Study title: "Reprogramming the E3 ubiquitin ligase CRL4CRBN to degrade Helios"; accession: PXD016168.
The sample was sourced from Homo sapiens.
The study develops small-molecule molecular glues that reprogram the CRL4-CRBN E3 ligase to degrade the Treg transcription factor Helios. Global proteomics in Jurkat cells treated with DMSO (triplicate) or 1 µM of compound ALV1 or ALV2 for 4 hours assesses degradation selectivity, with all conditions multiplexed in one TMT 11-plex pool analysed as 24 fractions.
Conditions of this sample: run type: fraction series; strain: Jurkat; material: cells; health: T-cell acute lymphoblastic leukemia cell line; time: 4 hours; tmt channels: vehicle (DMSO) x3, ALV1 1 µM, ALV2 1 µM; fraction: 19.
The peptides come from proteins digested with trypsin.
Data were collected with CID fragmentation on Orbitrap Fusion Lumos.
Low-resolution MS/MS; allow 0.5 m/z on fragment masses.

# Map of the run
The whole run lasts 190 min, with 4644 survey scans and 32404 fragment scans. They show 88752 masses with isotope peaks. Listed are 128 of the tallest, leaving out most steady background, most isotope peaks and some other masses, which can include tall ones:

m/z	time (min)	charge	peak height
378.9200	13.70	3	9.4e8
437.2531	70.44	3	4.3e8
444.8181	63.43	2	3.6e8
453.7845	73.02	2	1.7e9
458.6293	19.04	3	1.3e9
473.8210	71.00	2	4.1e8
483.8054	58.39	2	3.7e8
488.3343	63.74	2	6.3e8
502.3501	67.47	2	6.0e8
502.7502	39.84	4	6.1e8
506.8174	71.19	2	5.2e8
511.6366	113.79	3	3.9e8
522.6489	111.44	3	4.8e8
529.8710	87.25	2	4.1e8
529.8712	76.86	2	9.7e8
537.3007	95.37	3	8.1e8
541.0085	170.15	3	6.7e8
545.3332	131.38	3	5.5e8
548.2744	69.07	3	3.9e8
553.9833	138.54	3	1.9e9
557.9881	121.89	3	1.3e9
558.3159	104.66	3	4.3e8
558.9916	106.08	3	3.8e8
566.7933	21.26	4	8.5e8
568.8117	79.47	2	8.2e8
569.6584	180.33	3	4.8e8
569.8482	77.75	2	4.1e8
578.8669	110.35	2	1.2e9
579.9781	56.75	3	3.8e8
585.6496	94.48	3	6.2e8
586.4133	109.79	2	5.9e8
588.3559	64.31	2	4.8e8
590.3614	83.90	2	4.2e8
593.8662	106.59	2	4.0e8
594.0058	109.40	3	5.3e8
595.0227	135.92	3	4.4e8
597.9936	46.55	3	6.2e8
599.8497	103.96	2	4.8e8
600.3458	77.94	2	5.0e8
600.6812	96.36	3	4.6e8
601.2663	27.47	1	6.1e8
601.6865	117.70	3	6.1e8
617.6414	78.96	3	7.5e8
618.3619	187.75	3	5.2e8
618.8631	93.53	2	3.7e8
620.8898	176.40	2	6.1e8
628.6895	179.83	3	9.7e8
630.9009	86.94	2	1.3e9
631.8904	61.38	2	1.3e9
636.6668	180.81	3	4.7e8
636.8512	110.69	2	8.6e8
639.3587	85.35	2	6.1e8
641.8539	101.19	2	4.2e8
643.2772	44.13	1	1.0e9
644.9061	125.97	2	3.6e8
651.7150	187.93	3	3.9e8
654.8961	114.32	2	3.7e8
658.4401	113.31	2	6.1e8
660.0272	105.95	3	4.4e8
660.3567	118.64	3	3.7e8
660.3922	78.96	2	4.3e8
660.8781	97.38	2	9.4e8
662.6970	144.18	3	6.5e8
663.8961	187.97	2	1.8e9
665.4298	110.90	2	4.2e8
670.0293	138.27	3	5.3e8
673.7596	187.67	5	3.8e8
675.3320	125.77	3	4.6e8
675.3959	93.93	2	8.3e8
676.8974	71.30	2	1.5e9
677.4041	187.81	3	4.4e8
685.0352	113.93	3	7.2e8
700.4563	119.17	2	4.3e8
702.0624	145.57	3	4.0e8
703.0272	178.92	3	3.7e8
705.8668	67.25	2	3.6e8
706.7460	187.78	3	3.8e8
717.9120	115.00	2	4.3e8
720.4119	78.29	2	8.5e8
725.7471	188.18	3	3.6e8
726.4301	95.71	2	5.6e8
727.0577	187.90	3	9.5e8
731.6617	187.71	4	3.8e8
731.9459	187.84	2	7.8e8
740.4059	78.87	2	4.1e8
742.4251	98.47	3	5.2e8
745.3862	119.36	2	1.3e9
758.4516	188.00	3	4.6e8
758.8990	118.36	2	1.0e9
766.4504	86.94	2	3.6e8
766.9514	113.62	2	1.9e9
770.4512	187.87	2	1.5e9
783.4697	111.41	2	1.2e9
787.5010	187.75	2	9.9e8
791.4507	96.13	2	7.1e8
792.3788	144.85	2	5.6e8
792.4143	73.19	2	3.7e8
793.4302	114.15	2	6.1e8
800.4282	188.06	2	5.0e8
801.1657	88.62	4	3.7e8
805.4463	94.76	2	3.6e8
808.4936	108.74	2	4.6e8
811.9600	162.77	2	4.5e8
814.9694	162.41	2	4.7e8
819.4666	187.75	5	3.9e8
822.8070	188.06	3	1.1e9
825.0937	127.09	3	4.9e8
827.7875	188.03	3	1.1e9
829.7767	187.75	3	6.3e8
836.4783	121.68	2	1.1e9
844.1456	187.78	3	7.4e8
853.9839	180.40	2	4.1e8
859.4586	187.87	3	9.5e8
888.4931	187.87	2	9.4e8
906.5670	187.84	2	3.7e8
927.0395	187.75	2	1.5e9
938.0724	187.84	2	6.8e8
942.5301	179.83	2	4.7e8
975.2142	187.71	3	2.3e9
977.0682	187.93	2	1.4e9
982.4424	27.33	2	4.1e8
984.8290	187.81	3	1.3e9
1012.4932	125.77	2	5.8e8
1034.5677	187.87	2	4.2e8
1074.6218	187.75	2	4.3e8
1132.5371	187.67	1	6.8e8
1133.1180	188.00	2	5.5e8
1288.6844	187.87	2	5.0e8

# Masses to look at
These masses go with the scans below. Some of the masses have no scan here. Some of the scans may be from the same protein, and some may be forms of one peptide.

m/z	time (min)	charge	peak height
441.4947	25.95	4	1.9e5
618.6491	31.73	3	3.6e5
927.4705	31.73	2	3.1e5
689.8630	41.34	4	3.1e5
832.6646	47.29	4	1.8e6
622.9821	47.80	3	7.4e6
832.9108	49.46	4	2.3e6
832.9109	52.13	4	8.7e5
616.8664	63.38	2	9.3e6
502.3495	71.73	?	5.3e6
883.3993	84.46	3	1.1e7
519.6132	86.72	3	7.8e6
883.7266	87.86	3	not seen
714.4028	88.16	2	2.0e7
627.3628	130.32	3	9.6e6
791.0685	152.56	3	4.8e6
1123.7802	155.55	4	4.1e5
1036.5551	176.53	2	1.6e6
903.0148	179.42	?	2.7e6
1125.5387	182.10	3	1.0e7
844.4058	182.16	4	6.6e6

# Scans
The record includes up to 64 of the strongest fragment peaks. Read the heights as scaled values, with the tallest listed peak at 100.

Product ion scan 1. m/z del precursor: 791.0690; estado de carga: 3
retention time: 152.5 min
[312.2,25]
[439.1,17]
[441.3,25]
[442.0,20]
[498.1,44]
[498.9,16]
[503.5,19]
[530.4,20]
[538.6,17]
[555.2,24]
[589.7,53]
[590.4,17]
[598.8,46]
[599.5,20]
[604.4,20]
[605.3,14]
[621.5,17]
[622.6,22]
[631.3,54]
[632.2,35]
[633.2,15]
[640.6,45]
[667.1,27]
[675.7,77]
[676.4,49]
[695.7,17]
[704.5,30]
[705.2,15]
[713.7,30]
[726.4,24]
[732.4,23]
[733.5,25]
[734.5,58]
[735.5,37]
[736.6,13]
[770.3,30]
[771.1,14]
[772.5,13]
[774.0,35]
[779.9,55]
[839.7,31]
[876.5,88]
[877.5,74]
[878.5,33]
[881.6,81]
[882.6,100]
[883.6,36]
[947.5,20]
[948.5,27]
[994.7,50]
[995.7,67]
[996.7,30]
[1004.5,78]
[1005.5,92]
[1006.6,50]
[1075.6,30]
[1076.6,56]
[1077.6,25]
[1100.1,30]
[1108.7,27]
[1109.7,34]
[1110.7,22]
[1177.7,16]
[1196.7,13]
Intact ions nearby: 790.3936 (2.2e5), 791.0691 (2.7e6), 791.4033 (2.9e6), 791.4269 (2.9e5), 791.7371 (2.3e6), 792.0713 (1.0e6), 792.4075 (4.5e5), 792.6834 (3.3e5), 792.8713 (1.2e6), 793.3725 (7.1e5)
Candidate sequences:
1. (tmt)-YVELFLNSTAGASGGAYEHR: confident, 99%
Protein: Heterogeneous nuclear ribonucleoprotein H (HNRNPH1, P31943)
Fragment matches:
312.2 → y2
441.3 → y3
538.6 → y11++
604.4 → y4
621.5 → b3
732.4 → y6
734.5 → b4
876.5 → y8
881.6 → b5
947.5 → y9
994.7 → b6
1004.5 → y10
1075.6 → y11
1108.7 → b7
1177.7 → b8-H2O

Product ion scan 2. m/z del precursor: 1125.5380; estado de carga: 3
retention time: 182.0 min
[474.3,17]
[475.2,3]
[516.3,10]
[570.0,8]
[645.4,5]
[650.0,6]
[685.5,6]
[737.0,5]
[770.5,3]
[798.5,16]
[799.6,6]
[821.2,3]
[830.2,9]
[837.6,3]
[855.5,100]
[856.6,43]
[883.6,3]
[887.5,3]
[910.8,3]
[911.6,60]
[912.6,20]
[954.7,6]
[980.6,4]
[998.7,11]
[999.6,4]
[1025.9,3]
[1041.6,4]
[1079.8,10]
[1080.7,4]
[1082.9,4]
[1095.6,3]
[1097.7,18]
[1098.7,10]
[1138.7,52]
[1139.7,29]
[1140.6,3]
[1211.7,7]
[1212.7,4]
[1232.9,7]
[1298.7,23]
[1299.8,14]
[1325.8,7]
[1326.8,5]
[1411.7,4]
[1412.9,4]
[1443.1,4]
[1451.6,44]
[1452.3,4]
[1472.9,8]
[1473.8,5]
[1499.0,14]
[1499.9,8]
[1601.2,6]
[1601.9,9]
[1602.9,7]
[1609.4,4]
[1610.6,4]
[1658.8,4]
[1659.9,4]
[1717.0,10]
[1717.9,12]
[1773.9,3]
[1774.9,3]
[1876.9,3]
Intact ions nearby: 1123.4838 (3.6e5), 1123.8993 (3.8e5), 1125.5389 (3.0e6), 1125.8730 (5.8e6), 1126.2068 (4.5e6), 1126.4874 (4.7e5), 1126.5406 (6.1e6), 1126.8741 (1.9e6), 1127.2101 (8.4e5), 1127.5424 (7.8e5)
Candidate sequences:
1. (tmt)-EDPNLISVNNFEDC(cam)SLC(cam)PSVPIEHGFR: confident, 99%
Protein: Protein TASOR (TASOR, Q9UK61)
Fragment matches:
474.3 → b2
475.2 → b2 isotope
516.3 → y4
570.0 → y10++
645.4 → y5
650.0 → y11++
685.5 → b4
770.5 → a5
798.5 → b5
799.6 → b5 isotope
821.2 → y14-H2O++
830.2 → y14++
837.6 → y7-H2O
855.5 → y7
856.6 → y7 isotope
883.6 → a6
887.5 → y15++
911.6 → b6
912.6 → b6 isotope
954.7 → y8
980.6 → b7-H2O
998.7 → b7
999.6 → b7 isotope
1041.6 → y9
1079.8 → b8-H2O
1097.7 → b8
1098.7 → b8 isotope
1138.7 → y10
1211.7 → b9
1212.7 → b9 isotope
1232.9 → y21++
1298.7 → y11
1299.8 → y11 isotope
1325.8 → b10
1326.8 → b10 isotope
1411.7 → y12
1412.9 → y12 isotope
1451.6 → y25++
1472.9 → b11
1473.8 → b11 isotope
1499.0 → b24++
1601.9 → b12
1602.9 → b12 isotope
1658.8 → y14
1659.9 → y14 isotope
1717.0 → b13
1717.9 → b13 isotope
1773.9 → y15
1774.9 → y15 isotope
1876.9 → b14

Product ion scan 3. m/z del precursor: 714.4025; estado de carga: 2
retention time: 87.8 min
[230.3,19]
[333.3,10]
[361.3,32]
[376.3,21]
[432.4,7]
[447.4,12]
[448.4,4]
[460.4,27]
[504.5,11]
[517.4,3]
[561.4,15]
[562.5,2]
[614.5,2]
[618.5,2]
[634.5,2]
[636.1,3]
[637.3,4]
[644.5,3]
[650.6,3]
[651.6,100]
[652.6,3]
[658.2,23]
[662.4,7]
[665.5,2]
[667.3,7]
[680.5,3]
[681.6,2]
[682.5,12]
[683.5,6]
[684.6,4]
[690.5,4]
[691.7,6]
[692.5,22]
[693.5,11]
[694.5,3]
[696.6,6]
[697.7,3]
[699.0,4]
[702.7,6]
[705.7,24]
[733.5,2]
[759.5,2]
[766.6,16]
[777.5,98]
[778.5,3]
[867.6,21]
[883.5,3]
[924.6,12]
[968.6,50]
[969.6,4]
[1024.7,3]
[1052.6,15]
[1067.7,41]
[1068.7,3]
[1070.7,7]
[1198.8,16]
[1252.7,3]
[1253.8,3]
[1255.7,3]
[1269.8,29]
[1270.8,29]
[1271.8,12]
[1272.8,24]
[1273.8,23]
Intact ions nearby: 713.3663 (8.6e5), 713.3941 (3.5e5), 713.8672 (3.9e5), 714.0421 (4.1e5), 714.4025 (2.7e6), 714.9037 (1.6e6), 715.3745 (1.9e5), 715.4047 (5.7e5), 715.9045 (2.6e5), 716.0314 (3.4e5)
Candidate sequences:
1. (tmt)-MVTTDFQK(tmt): confident, 99%
Protein: Proteasome subunit beta type-3 (PSMB3, P49720)
Fragment matches:
333.3 → a1
361.3 → b1
376.3 → y1
432.4 → a2
460.4 → b2
504.5 → y2
561.4 → b3
562.5 → b3 isotope
644.5 → b4-H2O
651.6 → y3
652.6 → y3 isotope
662.4 → b4
705.7 → precursor-H2O++
759.5 → b5-H2O
766.6 → y4
777.5 → b5
778.5 → b5 isotope
867.6 → y5
924.6 → b6
968.6 → y6
969.6 → y6 isotope
1052.6 → b7
1067.7 → y7
1068.7 → y7 isotope

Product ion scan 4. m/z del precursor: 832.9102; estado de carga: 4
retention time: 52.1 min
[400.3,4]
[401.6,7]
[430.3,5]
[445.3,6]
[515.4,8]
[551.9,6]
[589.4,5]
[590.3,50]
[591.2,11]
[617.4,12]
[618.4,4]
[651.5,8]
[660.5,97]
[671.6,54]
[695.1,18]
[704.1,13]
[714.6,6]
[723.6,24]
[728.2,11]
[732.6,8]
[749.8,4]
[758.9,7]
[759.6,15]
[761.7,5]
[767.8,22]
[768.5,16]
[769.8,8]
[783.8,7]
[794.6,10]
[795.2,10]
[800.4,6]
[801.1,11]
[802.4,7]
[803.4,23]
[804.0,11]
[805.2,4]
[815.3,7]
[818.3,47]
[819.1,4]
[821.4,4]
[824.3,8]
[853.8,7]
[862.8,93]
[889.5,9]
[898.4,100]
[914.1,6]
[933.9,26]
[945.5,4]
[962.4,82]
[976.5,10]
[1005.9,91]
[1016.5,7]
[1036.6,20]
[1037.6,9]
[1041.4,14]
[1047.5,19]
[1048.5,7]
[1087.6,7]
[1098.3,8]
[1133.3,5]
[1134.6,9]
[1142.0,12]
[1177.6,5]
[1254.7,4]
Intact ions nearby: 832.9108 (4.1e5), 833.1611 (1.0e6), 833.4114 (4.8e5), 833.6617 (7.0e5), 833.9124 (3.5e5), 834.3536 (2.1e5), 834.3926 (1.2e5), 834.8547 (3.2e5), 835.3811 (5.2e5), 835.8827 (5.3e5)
Candidate sequences:
1. (tmt)-EAC(cam)PN(deam)SSASNASGAAAPTLPAHPSTLTHPQR: fairly confident, 95%
Protein: Tyrosine-protein kinase ZAP-70 (ZAP70, P43403)
Fragment matches:
400.3 → y3
430.3 → b2
590.3 → b3
591.2 → b3 isotope
660.5 → b11++
671.6 → y12++
728.2 → y13++
794.6 → b15-H2O++
802.4 → b5
803.4 → b15++
862.8 → y16++
889.5 → b6
898.4 → y17++
933.9 → y18++
962.4 → y19++
976.5 → b7
1005.9 → y20++
1036.6 → y9
1037.6 → y9 isotope
1041.4 → y21++
1047.5 → b8
1048.5 → b8 isotope
1098.3 → y22++
1134.6 → b9
1142.0 → y23++

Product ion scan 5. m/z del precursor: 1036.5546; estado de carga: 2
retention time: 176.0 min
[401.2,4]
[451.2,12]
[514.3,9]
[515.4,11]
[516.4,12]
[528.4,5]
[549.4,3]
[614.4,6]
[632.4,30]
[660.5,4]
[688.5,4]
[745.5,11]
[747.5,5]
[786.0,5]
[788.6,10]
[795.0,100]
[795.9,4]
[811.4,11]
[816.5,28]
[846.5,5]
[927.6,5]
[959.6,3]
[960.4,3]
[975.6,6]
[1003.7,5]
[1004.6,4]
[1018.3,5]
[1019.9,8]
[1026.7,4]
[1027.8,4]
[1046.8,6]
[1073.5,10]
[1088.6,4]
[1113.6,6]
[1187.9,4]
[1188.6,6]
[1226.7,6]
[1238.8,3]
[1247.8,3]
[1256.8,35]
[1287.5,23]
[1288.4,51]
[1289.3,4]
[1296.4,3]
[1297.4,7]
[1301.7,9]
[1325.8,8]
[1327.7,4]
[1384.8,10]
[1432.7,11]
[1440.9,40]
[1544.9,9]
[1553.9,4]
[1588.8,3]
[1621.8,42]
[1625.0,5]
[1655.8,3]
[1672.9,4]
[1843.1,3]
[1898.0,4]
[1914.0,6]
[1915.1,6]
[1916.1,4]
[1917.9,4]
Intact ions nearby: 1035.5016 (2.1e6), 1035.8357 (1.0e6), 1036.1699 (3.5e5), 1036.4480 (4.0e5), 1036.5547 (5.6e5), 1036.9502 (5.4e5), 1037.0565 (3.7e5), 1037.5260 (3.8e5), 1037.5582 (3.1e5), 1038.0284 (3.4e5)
Candidate sequences:
1. (tmt)-GLQC(cam)GAPLSLVDLAGSER: confident, 99%
Protein: Kinesin-like protein KIFC1 (KIFC1, Q9BW19)
Fragment matches:
528.4 → b3
614.4 → y6-H2O
632.4 → y6
660.5 → a4
688.5 → b4
745.5 → b5
747.5 → y7
788.6 → a6
816.5 → b6
846.5 → y8
959.6 → y9
1026.7 → b8
1027.8 → precursor-H2O++
1113.6 → b9
1226.7 → b10
1238.8 → y12-H2O
1256.8 → y12
1325.8 → b11
1327.7 → y13
1384.8 → y14
1440.9 → b12
1544.9 → y15
1553.9 → b13
1625.0 → b14
1655.8 → y16-NH3
1672.9 → y16
1898.0 → b17

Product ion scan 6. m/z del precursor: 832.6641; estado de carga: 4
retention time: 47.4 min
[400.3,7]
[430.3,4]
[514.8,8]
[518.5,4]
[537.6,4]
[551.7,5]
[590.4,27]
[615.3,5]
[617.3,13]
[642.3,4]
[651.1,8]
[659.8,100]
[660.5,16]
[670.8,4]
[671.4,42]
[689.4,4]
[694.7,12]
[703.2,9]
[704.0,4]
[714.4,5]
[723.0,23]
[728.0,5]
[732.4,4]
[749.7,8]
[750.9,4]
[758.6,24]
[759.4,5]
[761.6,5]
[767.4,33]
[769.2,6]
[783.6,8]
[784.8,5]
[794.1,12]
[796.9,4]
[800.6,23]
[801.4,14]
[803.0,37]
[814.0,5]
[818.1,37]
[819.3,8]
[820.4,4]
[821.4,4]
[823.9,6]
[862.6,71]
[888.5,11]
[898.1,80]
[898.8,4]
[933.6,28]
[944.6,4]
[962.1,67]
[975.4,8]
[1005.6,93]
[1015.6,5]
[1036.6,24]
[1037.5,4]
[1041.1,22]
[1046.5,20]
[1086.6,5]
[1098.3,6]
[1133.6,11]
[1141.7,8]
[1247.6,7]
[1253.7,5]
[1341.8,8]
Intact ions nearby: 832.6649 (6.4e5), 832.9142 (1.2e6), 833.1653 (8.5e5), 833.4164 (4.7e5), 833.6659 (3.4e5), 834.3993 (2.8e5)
Compared with scan 4, this peptide measures about 0.98 Da lighter. Shared peaks include scan 4's y16++, y17++, y18++, y19++, y20++, y21++, y22++ and y23++.
Candidate sequences:
1. (tmt)-EAC(cam)PNSSASNASGAAAPTLPAHPSTLTHPQR: confident, 98%
Protein: Tyrosine-protein kinase ZAP-70 (ZAP70, P43403)
Fragment matches:
400.3 → y3
430.3 → b2
590.4 → b3
694.7 → y21+++
728.0 → y13++
767.4 → b14++
794.1 → b15-H2O++
803.0 → b15++
818.1 → y15-H2O++
862.6 → y16++
888.5 → b6
898.1 → y17++
933.6 → y18++
962.1 → y19++
975.4 → b7
1005.6 → y20++
1036.6 → y9
1037.5 → y9 isotope
1041.1 → y21++
1046.5 → b8
1098.3 → y22++
1133.6 → b9
1141.7 → y23++
1247.6 → b10
1341.8 → y12

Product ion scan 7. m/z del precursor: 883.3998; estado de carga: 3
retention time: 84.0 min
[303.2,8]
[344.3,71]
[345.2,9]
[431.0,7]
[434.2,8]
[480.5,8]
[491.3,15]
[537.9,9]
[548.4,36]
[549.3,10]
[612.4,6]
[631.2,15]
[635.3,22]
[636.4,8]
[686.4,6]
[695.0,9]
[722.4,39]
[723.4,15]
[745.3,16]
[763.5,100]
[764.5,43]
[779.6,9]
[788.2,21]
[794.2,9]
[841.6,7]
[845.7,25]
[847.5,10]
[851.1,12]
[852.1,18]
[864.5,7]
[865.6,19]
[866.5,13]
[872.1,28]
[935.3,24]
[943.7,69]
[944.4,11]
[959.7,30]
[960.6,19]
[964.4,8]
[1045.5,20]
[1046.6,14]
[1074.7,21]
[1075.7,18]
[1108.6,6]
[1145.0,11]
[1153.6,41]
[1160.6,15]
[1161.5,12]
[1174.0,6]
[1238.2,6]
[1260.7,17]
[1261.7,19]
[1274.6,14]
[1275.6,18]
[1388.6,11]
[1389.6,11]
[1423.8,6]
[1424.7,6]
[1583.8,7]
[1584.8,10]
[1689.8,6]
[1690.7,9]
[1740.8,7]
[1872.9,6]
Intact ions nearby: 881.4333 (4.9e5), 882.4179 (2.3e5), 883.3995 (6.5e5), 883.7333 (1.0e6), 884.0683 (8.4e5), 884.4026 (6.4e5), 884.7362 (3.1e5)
Candidate sequences:
1. (tmt)-NPPPQPVDWNNDYC(cam)SSGGMQR: confident, 99%
Protein: Thymocyte selection-associated high mobility group box protein TOX (TOX, O94900)
Fragment matches:
303.2 → y2
344.3 → b1
431.0 → b6++
434.2 → y3
480.5 → b7++
491.3 → y4
537.9 → b8++
548.4 → y5
549.3 → y5 isotope
635.3 → y6
636.4 → y6 isotope
695.0 → y12++
722.4 → y7
723.4 → y7 isotope
745.3 → b11++
763.5 → b5
764.5 → b5 isotope
788.2 → y13++
845.7 → y14++
864.5 → y8-H2O
943.7 → y16++
959.7 → b7
960.6 → b7 isotope
1045.5 → y9
1046.6 → y9 isotope
1074.7 → b8
1075.7 → b8 isotope
1160.6 → y10
1161.5 → y10 isotope
1260.7 → b9
1274.6 → y11
1388.6 → y12
1389.6 → y12 isotope
1689.8 → y14

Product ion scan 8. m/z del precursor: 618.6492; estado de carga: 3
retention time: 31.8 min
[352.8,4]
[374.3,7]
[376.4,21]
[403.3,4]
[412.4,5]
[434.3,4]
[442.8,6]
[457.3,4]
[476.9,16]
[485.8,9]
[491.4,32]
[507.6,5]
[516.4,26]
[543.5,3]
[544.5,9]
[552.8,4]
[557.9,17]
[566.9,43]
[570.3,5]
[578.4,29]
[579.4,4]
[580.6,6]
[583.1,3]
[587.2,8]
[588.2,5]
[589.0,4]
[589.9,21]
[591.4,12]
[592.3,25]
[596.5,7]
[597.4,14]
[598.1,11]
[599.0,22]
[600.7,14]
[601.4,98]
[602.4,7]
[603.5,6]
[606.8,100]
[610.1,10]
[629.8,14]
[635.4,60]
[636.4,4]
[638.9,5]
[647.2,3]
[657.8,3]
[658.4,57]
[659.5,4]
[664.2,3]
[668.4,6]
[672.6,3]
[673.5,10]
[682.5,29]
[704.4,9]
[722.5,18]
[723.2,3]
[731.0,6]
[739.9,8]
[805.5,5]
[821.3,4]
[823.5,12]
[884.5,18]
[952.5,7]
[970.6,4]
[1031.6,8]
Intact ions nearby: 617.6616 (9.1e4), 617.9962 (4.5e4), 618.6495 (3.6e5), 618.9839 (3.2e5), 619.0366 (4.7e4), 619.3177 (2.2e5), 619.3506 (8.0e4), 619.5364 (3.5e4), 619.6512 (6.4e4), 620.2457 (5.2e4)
Candidate sequences:
1. (tmt)-NLSNPEM(ox)TSGSDK(tmt): confident, 99%
Protein: NF-kappa-B-repressing factor (NKRF, O15226)
Fragment matches:
376.4 → y1
412.4 → y6++
442.8 → b6++
457.3 → b2
476.9 → y7-H2O++
485.8 → y7++
491.4 → y2
516.4 → a3 or b7++
544.5 → b3
557.9 → b8-H2O++
566.9 → b8++
578.4 → y3
579.4 → y3 isotope
589.9 → y9-H2O++
599.0 → y9++
601.4 → b9-H2O++
629.8 → b10-H2O++
635.4 → y4
636.4 → y4 isotope
638.9 → b10++
658.4 → b4
659.5 → b4 isotope
673.5 → b11-H2O++
682.5 → b11++
704.4 → y5-H2O
722.5 → y5
739.9 → b12++
805.5 → y6-H2O
823.5 → y6
884.5 → b6
952.5 → y7-H2O
970.6 → y7
1031.6 → b7

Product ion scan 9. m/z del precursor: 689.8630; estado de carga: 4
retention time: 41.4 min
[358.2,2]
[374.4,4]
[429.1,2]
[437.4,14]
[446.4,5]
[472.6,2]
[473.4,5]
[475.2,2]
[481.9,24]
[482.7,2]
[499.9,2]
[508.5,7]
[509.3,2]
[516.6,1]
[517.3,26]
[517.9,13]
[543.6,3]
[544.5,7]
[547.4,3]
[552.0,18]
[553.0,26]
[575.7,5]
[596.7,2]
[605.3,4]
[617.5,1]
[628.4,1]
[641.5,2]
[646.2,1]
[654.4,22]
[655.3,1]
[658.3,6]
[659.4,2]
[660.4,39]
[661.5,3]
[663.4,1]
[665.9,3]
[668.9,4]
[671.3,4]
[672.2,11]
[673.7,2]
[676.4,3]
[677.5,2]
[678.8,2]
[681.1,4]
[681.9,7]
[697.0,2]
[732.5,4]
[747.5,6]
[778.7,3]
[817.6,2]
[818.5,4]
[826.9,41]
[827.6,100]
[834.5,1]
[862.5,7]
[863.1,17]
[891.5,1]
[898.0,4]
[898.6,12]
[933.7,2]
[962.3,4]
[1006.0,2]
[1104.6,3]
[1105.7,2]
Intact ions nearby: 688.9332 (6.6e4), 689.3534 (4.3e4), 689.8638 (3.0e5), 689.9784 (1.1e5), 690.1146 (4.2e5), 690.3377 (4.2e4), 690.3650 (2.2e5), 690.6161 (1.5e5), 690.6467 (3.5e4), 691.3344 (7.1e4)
Relative to scan 6, the neutral mass is about 571.20 Da lighter. Shared peaks include scan 6's y16++, y17++ and y18++. Moved by the same mass, divided by the ion's charge: scan 6's b8 to 475.2 (b3 here), b10 to 676.4 (b5 here), b14++ to 481.9 (b9++ here), b15++ to 517.3 (b10++ here).
Candidate sequences:
1. (tmt)-SSASNASGAAAPTLPAHPSTLTHPQR: fairly confident, 90%
Protein: Tyrosine-protein kinase ZAP-70 (ZAP70, P43403)
Fragment matches:
475.2 → b3
481.9 → b9++
517.3 → b10++
552.0 → y15+++
553.0 → b11++
658.3 → b5-H2O
659.4 → b5-H2O isotope
676.4 → b5
677.5 → b5 isotope
747.5 → b6
778.7 → y14++
826.9 → y15++
862.5 → y16++
898.0 → y17++
933.7 → y18++
1104.6 → b11
1105.7 → b11 isotope

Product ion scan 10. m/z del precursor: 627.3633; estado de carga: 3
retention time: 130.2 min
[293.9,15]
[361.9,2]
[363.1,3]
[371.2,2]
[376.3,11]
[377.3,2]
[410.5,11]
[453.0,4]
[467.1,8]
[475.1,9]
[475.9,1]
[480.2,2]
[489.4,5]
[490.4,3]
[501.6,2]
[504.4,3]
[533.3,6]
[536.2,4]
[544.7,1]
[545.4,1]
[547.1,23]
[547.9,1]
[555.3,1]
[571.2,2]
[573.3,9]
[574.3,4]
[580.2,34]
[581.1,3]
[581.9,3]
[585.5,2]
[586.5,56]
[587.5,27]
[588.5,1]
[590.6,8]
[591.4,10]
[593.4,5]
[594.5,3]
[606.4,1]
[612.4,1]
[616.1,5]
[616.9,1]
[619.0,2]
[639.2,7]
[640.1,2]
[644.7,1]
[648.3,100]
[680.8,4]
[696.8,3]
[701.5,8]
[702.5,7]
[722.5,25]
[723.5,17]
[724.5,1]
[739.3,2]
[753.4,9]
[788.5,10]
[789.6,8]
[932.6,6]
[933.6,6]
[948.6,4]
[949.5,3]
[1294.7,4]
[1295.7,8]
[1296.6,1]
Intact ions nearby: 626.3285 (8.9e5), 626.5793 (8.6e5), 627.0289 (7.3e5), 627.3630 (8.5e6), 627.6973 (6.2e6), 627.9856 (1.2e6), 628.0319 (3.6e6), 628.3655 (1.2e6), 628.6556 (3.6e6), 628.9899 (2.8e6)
Candidate sequences:
1. (tmt)-HLLEPLC(cam)SDPLK(tmt): confident, 99%
Protein: Protein TASOR (TASOR, Q9UK61)
Fragment matches:
293.9 → y3++
376.3 → y1
377.3 → y1 isotope
410.5 → b5++
467.1 → b6++
475.1 → y6++
489.4 → y2
547.1 → b7++
580.2 → y8++
586.5 → y3
587.5 → y3 isotope
590.6 → b8++
593.4 → b3
594.5 → b3 isotope
648.3 → b9++
701.5 → y4
722.5 → b4
788.5 → y5
932.6 → b6
948.6 → y6
1294.7 → b9

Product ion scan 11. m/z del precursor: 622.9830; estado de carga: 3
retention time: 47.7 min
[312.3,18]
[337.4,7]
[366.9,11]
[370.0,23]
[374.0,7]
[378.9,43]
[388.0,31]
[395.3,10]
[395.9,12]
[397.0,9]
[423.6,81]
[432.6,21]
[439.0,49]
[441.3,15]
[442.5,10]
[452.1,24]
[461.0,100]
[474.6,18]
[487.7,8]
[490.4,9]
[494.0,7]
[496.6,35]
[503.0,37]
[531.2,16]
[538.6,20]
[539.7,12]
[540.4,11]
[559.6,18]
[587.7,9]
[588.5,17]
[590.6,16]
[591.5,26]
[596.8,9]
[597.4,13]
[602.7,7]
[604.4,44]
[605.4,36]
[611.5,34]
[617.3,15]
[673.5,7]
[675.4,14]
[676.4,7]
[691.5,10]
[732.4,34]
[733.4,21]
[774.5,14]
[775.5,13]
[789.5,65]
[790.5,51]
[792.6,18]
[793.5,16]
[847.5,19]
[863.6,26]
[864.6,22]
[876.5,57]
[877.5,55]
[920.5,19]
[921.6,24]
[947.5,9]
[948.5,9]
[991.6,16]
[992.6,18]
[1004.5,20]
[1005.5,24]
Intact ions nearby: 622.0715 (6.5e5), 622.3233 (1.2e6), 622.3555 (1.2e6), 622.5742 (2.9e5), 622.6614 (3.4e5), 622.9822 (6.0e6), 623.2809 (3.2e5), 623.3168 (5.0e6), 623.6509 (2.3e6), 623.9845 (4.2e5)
Against scan 1, this peptide measures about 504.26 Da lighter. Shared peaks include scan 1's y2, y3, y4, y6, y8, y9, y10 and y11++. Moved by the same mass: scan 1's b6 to 490.4 (b2 here).
Candidate sequences:
1. (tmt)-FLNSTAGASGGAYEHR: confident, 99%
Protein: Heterogeneous nuclear ribonucleoprotein H (HNRNPH1, P31943)
Fragment matches:
312.3 → y2
366.9 → y6++
395.3 → y7++
439.0 → y8++
441.3 → y3
474.6 → y9++
490.4 → b2
494.0 → y10-H2O++
496.6 → b8++
503.0 → y10++
538.6 → y11++
559.6 → b10-H2O++
596.8 → b11++
604.4 → y4
617.3 → precursor-H2O+++
673.5 → b4-H2O
675.4 → y5
676.4 → y5 isotope
691.5 → b4
732.4 → y6
733.4 → y6 isotope
774.5 → b5-H2O
789.5 → y7
792.6 → b5
863.6 → b6
876.5 → y8
920.5 → b7
947.5 → y9
991.6 → b8
1004.5 → y10

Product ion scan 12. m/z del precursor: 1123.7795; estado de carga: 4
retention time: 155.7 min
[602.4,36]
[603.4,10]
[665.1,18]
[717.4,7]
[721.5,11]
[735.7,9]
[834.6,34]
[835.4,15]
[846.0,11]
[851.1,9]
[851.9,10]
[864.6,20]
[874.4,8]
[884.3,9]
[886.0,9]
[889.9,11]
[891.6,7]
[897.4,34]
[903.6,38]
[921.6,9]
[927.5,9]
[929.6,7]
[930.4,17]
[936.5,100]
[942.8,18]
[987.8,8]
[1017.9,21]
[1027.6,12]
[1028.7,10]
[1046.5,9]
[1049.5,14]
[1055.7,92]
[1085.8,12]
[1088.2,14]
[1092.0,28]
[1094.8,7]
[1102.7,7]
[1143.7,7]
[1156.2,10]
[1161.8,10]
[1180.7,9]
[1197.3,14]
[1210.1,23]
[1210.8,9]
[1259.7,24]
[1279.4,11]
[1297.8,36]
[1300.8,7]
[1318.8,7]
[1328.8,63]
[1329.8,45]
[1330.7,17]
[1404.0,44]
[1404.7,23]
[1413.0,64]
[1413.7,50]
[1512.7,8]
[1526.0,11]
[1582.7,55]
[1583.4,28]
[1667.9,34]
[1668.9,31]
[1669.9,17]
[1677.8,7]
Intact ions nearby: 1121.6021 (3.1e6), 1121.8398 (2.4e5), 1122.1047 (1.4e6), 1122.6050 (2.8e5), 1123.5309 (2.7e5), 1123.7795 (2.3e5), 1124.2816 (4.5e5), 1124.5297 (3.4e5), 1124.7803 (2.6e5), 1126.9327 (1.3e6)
Candidate sequences:
1. (tmt)-AAQPAHDSGHGDDESPSTSSGTAGTSSVPELPGFYFDPEK(tmt) via the M+1 peak: fairly confident, 85%
Protein: DDB1- and CUL4-associated factor 4 (DCAF4, Q8WV16)
Fragment matches:
602.4 → y3
603.4 → y3 isotope
665.1 → y9++
717.4 → y4
721.5 → y10++
834.6 → y12++
864.6 → y5
884.3 → y13++
927.5 → y14++
1017.9 → b30+++
1027.6 → y6
1046.5 → b9-H2O
1085.8 → y18++
1161.8 → b22++
1197.3 → b23++
1210.1 → b35+++
1328.8 → y9
1329.8 → y9 isotope
1413.0 → b28++
1526.0 → b30++
1582.7 → b31++
1667.9 → y12
1668.9 → y12 isotope

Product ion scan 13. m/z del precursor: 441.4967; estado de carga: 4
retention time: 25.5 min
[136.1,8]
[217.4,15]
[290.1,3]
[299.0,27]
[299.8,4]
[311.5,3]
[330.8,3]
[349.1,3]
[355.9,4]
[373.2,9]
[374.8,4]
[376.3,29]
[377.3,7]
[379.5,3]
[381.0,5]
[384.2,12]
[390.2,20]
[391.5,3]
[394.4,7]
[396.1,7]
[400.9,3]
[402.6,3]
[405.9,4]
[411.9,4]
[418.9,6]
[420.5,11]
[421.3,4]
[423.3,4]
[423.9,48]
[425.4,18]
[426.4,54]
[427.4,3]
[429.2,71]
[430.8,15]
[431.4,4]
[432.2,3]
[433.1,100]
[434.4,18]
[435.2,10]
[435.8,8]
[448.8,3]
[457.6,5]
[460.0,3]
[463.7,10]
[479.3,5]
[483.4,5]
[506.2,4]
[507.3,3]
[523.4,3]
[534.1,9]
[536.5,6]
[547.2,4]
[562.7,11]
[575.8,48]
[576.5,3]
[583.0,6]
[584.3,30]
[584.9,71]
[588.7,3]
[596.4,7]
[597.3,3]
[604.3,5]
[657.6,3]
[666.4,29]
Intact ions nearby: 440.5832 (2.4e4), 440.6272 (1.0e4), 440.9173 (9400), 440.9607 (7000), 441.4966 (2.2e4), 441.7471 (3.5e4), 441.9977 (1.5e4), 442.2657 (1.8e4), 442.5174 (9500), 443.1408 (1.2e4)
Candidate sequences: no reliable match

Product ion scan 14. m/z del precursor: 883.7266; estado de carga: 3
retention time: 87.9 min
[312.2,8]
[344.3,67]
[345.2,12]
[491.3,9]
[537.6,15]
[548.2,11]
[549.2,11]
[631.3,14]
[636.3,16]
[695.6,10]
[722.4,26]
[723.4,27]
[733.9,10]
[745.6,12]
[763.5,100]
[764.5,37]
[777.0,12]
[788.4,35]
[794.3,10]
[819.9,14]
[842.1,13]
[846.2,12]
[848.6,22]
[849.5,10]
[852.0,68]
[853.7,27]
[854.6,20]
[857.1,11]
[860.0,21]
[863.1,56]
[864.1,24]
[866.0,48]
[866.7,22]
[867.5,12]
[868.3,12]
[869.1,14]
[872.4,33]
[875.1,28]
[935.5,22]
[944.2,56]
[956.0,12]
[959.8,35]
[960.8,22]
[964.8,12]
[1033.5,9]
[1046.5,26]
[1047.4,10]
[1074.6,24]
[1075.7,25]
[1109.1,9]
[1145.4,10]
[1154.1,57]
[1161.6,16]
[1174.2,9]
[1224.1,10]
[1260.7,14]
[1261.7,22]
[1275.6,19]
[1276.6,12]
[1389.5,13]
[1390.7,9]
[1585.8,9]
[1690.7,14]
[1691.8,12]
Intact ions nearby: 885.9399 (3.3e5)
Candidate sequences:
1. (tmt)-NPPPQPVDWNNDYC(cam)SSGGMQ(deam)R: tentative, 40%
Protein: Thymocyte selection-associated high mobility group box protein TOX (TOX, O94900), if the peptide is right
Fragment matches:
344.3 → b1
549.2 → y5
636.3 → y6
695.6 → y12++
723.4 → y7
763.5 → b5
764.5 → b5 isotope
788.4 → y13++
846.2 → y14++
875.1 → b13-H2O++
944.2 → y16++
959.8 → b7
960.8 → b7 isotope
1046.5 → y9
1047.4 → y9 isotope
1074.6 → b8
1161.6 → y10
1260.7 → b9
1275.6 → y11
1276.6 → y11 isotope
1389.5 → y12
1390.7 → y12 isotope
1690.7 → y14
1691.8 → y14 isotope

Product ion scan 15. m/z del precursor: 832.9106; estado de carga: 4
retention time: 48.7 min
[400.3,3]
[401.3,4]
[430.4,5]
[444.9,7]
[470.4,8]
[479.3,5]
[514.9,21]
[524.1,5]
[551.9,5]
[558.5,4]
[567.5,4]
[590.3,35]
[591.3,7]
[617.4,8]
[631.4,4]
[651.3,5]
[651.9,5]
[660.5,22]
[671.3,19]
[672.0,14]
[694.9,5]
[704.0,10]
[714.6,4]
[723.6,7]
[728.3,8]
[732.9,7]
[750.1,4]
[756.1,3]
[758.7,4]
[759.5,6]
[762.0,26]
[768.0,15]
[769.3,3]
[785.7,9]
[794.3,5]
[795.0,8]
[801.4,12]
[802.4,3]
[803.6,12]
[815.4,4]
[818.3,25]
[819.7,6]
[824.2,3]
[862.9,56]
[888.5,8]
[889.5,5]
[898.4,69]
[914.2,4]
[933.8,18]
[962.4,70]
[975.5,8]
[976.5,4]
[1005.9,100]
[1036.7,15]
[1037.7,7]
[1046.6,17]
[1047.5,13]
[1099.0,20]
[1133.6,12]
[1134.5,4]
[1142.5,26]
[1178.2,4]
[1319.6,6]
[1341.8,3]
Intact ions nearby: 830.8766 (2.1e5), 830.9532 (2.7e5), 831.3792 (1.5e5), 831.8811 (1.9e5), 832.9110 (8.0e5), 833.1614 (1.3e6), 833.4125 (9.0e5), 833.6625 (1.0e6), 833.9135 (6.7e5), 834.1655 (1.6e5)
The same precursor as scan 4, but 3 min earlier. The peaks in common include scan 4's b15++, y3, y9, y16++, y17++, y18++, y19++ and y20++.
Candidate sequences:
1. (tmt)-EAC(cam)PN(deam)SSASNASGAAAPTLPAHPSTLTHPQR: tentative, 55%
2. (tmt)-EAC(cam)PNSSASN(deam)ASGAAAPTLPAHPSTLTHPQR: doubtful, 30%
Positional isomers that this scan does not fully resolve.
Protein: Tyrosine-protein kinase ZAP-70 (ZAP70, P43403)
Fragment matches for the leading candidate:
400.3 → y3
430.4 → b2
470.4 → y8++
590.3 → b3
591.3 → b3 isotope
660.5 → b11++
704.0 → b12++
768.0 → b14++
803.6 → b15++
862.9 → y16++
898.4 → y17++
933.8 → y18++
962.4 → y19++
1005.9 → y20++
1036.7 → y9
1037.7 → y9 isotope
1319.6 → b11
1341.8 → y12

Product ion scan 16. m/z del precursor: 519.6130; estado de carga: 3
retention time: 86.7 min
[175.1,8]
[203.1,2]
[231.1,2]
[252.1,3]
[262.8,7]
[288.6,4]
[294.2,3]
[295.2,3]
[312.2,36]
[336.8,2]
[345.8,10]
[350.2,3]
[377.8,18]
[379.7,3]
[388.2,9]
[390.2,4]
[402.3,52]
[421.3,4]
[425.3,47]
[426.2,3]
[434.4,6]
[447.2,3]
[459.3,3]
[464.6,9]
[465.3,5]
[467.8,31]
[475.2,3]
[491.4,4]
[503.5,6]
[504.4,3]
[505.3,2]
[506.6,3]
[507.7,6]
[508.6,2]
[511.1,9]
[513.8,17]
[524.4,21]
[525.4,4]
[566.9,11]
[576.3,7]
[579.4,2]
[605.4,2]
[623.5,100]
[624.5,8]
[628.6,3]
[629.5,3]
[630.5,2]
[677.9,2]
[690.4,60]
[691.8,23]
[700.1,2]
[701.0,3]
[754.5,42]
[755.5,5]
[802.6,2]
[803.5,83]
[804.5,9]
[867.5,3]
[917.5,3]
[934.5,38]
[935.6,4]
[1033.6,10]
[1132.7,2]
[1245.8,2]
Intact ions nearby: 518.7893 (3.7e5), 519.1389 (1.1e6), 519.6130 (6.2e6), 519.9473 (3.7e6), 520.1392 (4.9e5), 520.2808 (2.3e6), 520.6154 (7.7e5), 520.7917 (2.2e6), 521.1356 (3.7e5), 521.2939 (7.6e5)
Candidate sequences:
1. (tmt)-C(cam)GENLMVVLHR: confident, 99%
Protein: Integrator complex subunit 10 (INTS10, Q9NVR2)
Fragment matches:
175.1 → y1
262.8 → y4++
294.2 → y2-H2O
312.2 → y2
345.8 → b4++
377.8 → y6++
390.2 → b1
402.3 → b5++
425.3 → y3
426.2 → y3 isotope
434.4 → y7++
447.2 → b2
467.8 → b6++
491.4 → y8++
513.8 → precursor-H2O+++
524.4 → y4
525.4 → y4 isotope
566.9 → b8++
576.3 → b3
623.5 → y5 or b9++
690.4 → b4
691.8 → b10++
754.5 → y6
755.5 → y6 isotope
803.5 → b5
804.5 → b5 isotope
867.5 → y7
934.5 → b6
935.6 → b6 isotope
1033.6 → b7
1245.8 → b9

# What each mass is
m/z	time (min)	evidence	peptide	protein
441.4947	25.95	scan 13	unlabelled	-
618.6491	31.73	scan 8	(tmt)-NLSNPEM(ox)TSGSDK(tmt)	NKRF
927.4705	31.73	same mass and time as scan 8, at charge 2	(tmt)-NLSNPEM(ox)TSGSDK(tmt)	NKRF
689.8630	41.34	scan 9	(tmt)-SSASNASGAAAPTLPAHPSTLTHPQR	ZAP70
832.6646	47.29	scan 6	(tmt)-EAC(cam)PNSSASNASGAAAPTLPAHPSTLTHPQR	ZAP70
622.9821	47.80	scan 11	(tmt)-FLNSTAGASGGAYEHR	HNRNPH1
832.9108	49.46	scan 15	(tmt)-EAC(cam)PN(deam)SSASNASGAAAPTLPAHPSTLTHPQR (site uncertain)	ZAP70
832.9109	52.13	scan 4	(tmt)-EAC(cam)PN(deam)SSASNASGAAAPTLPAHPSTLTHPQR	ZAP70
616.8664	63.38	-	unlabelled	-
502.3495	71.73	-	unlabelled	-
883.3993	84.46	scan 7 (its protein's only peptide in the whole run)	(tmt)-NPPPQPVDWNNDYC(cam)SSGGMQR	TOX (rests on one peptide)
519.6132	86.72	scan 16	(tmt)-C(cam)GENLMVVLHR	INTS10
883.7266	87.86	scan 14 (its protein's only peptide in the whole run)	(tmt)-NPPPQPVDWNNDYC(cam)SSGGMQ(deam)R (only a guess)	TOX, if the peptide is right (rests on one peptide)
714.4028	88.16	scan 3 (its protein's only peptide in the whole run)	(tmt)-MVTTDFQK(tmt)	PSMB3 (rests on one peptide)
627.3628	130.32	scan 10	(tmt)-HLLEPLC(cam)SDPLK(tmt)	TASOR
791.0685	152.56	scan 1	(tmt)-YVELFLNSTAGASGGAYEHR	HNRNPH1
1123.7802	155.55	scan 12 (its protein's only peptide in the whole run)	(tmt)-AAQPAHDSGHGDDESPSTSSGTAGTSSVPELPGFYFDPEK(tmt) via the M+1 peak	DCAF4 (rests on one peptide)
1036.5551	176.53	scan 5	(tmt)-GLQC(cam)GAPLSLVDLAGSER	KIFC1
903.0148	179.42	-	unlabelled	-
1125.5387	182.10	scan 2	(tmt)-EDPNLISVNNFEDC(cam)SLC(cam)PSVPIEHGFR	TASOR
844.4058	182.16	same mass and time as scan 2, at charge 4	(tmt)-EDPNLISVNNFEDC(cam)SLC(cam)PSVPIEHGFR	TASOR

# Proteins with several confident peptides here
- Scans 1 and 11: 2 peptides of Heterogeneous nuclear ribonucleoprotein H (HNRNPH1, P31943). These scans cover residues 356-375 of its 449 residues.
- Scans 2 and 10: 2 peptides of Protein TASOR (TASOR, Q9UK61). These scans cover residues 873-899 and 1132-1143 of its 1670 residues.
- Scans 4, 6, 9 and 15: 2 peptides of Tyrosine-protein kinase ZAP-70 (ZAP70, P43403). These scans cover residues 252-282 of its 619 residues.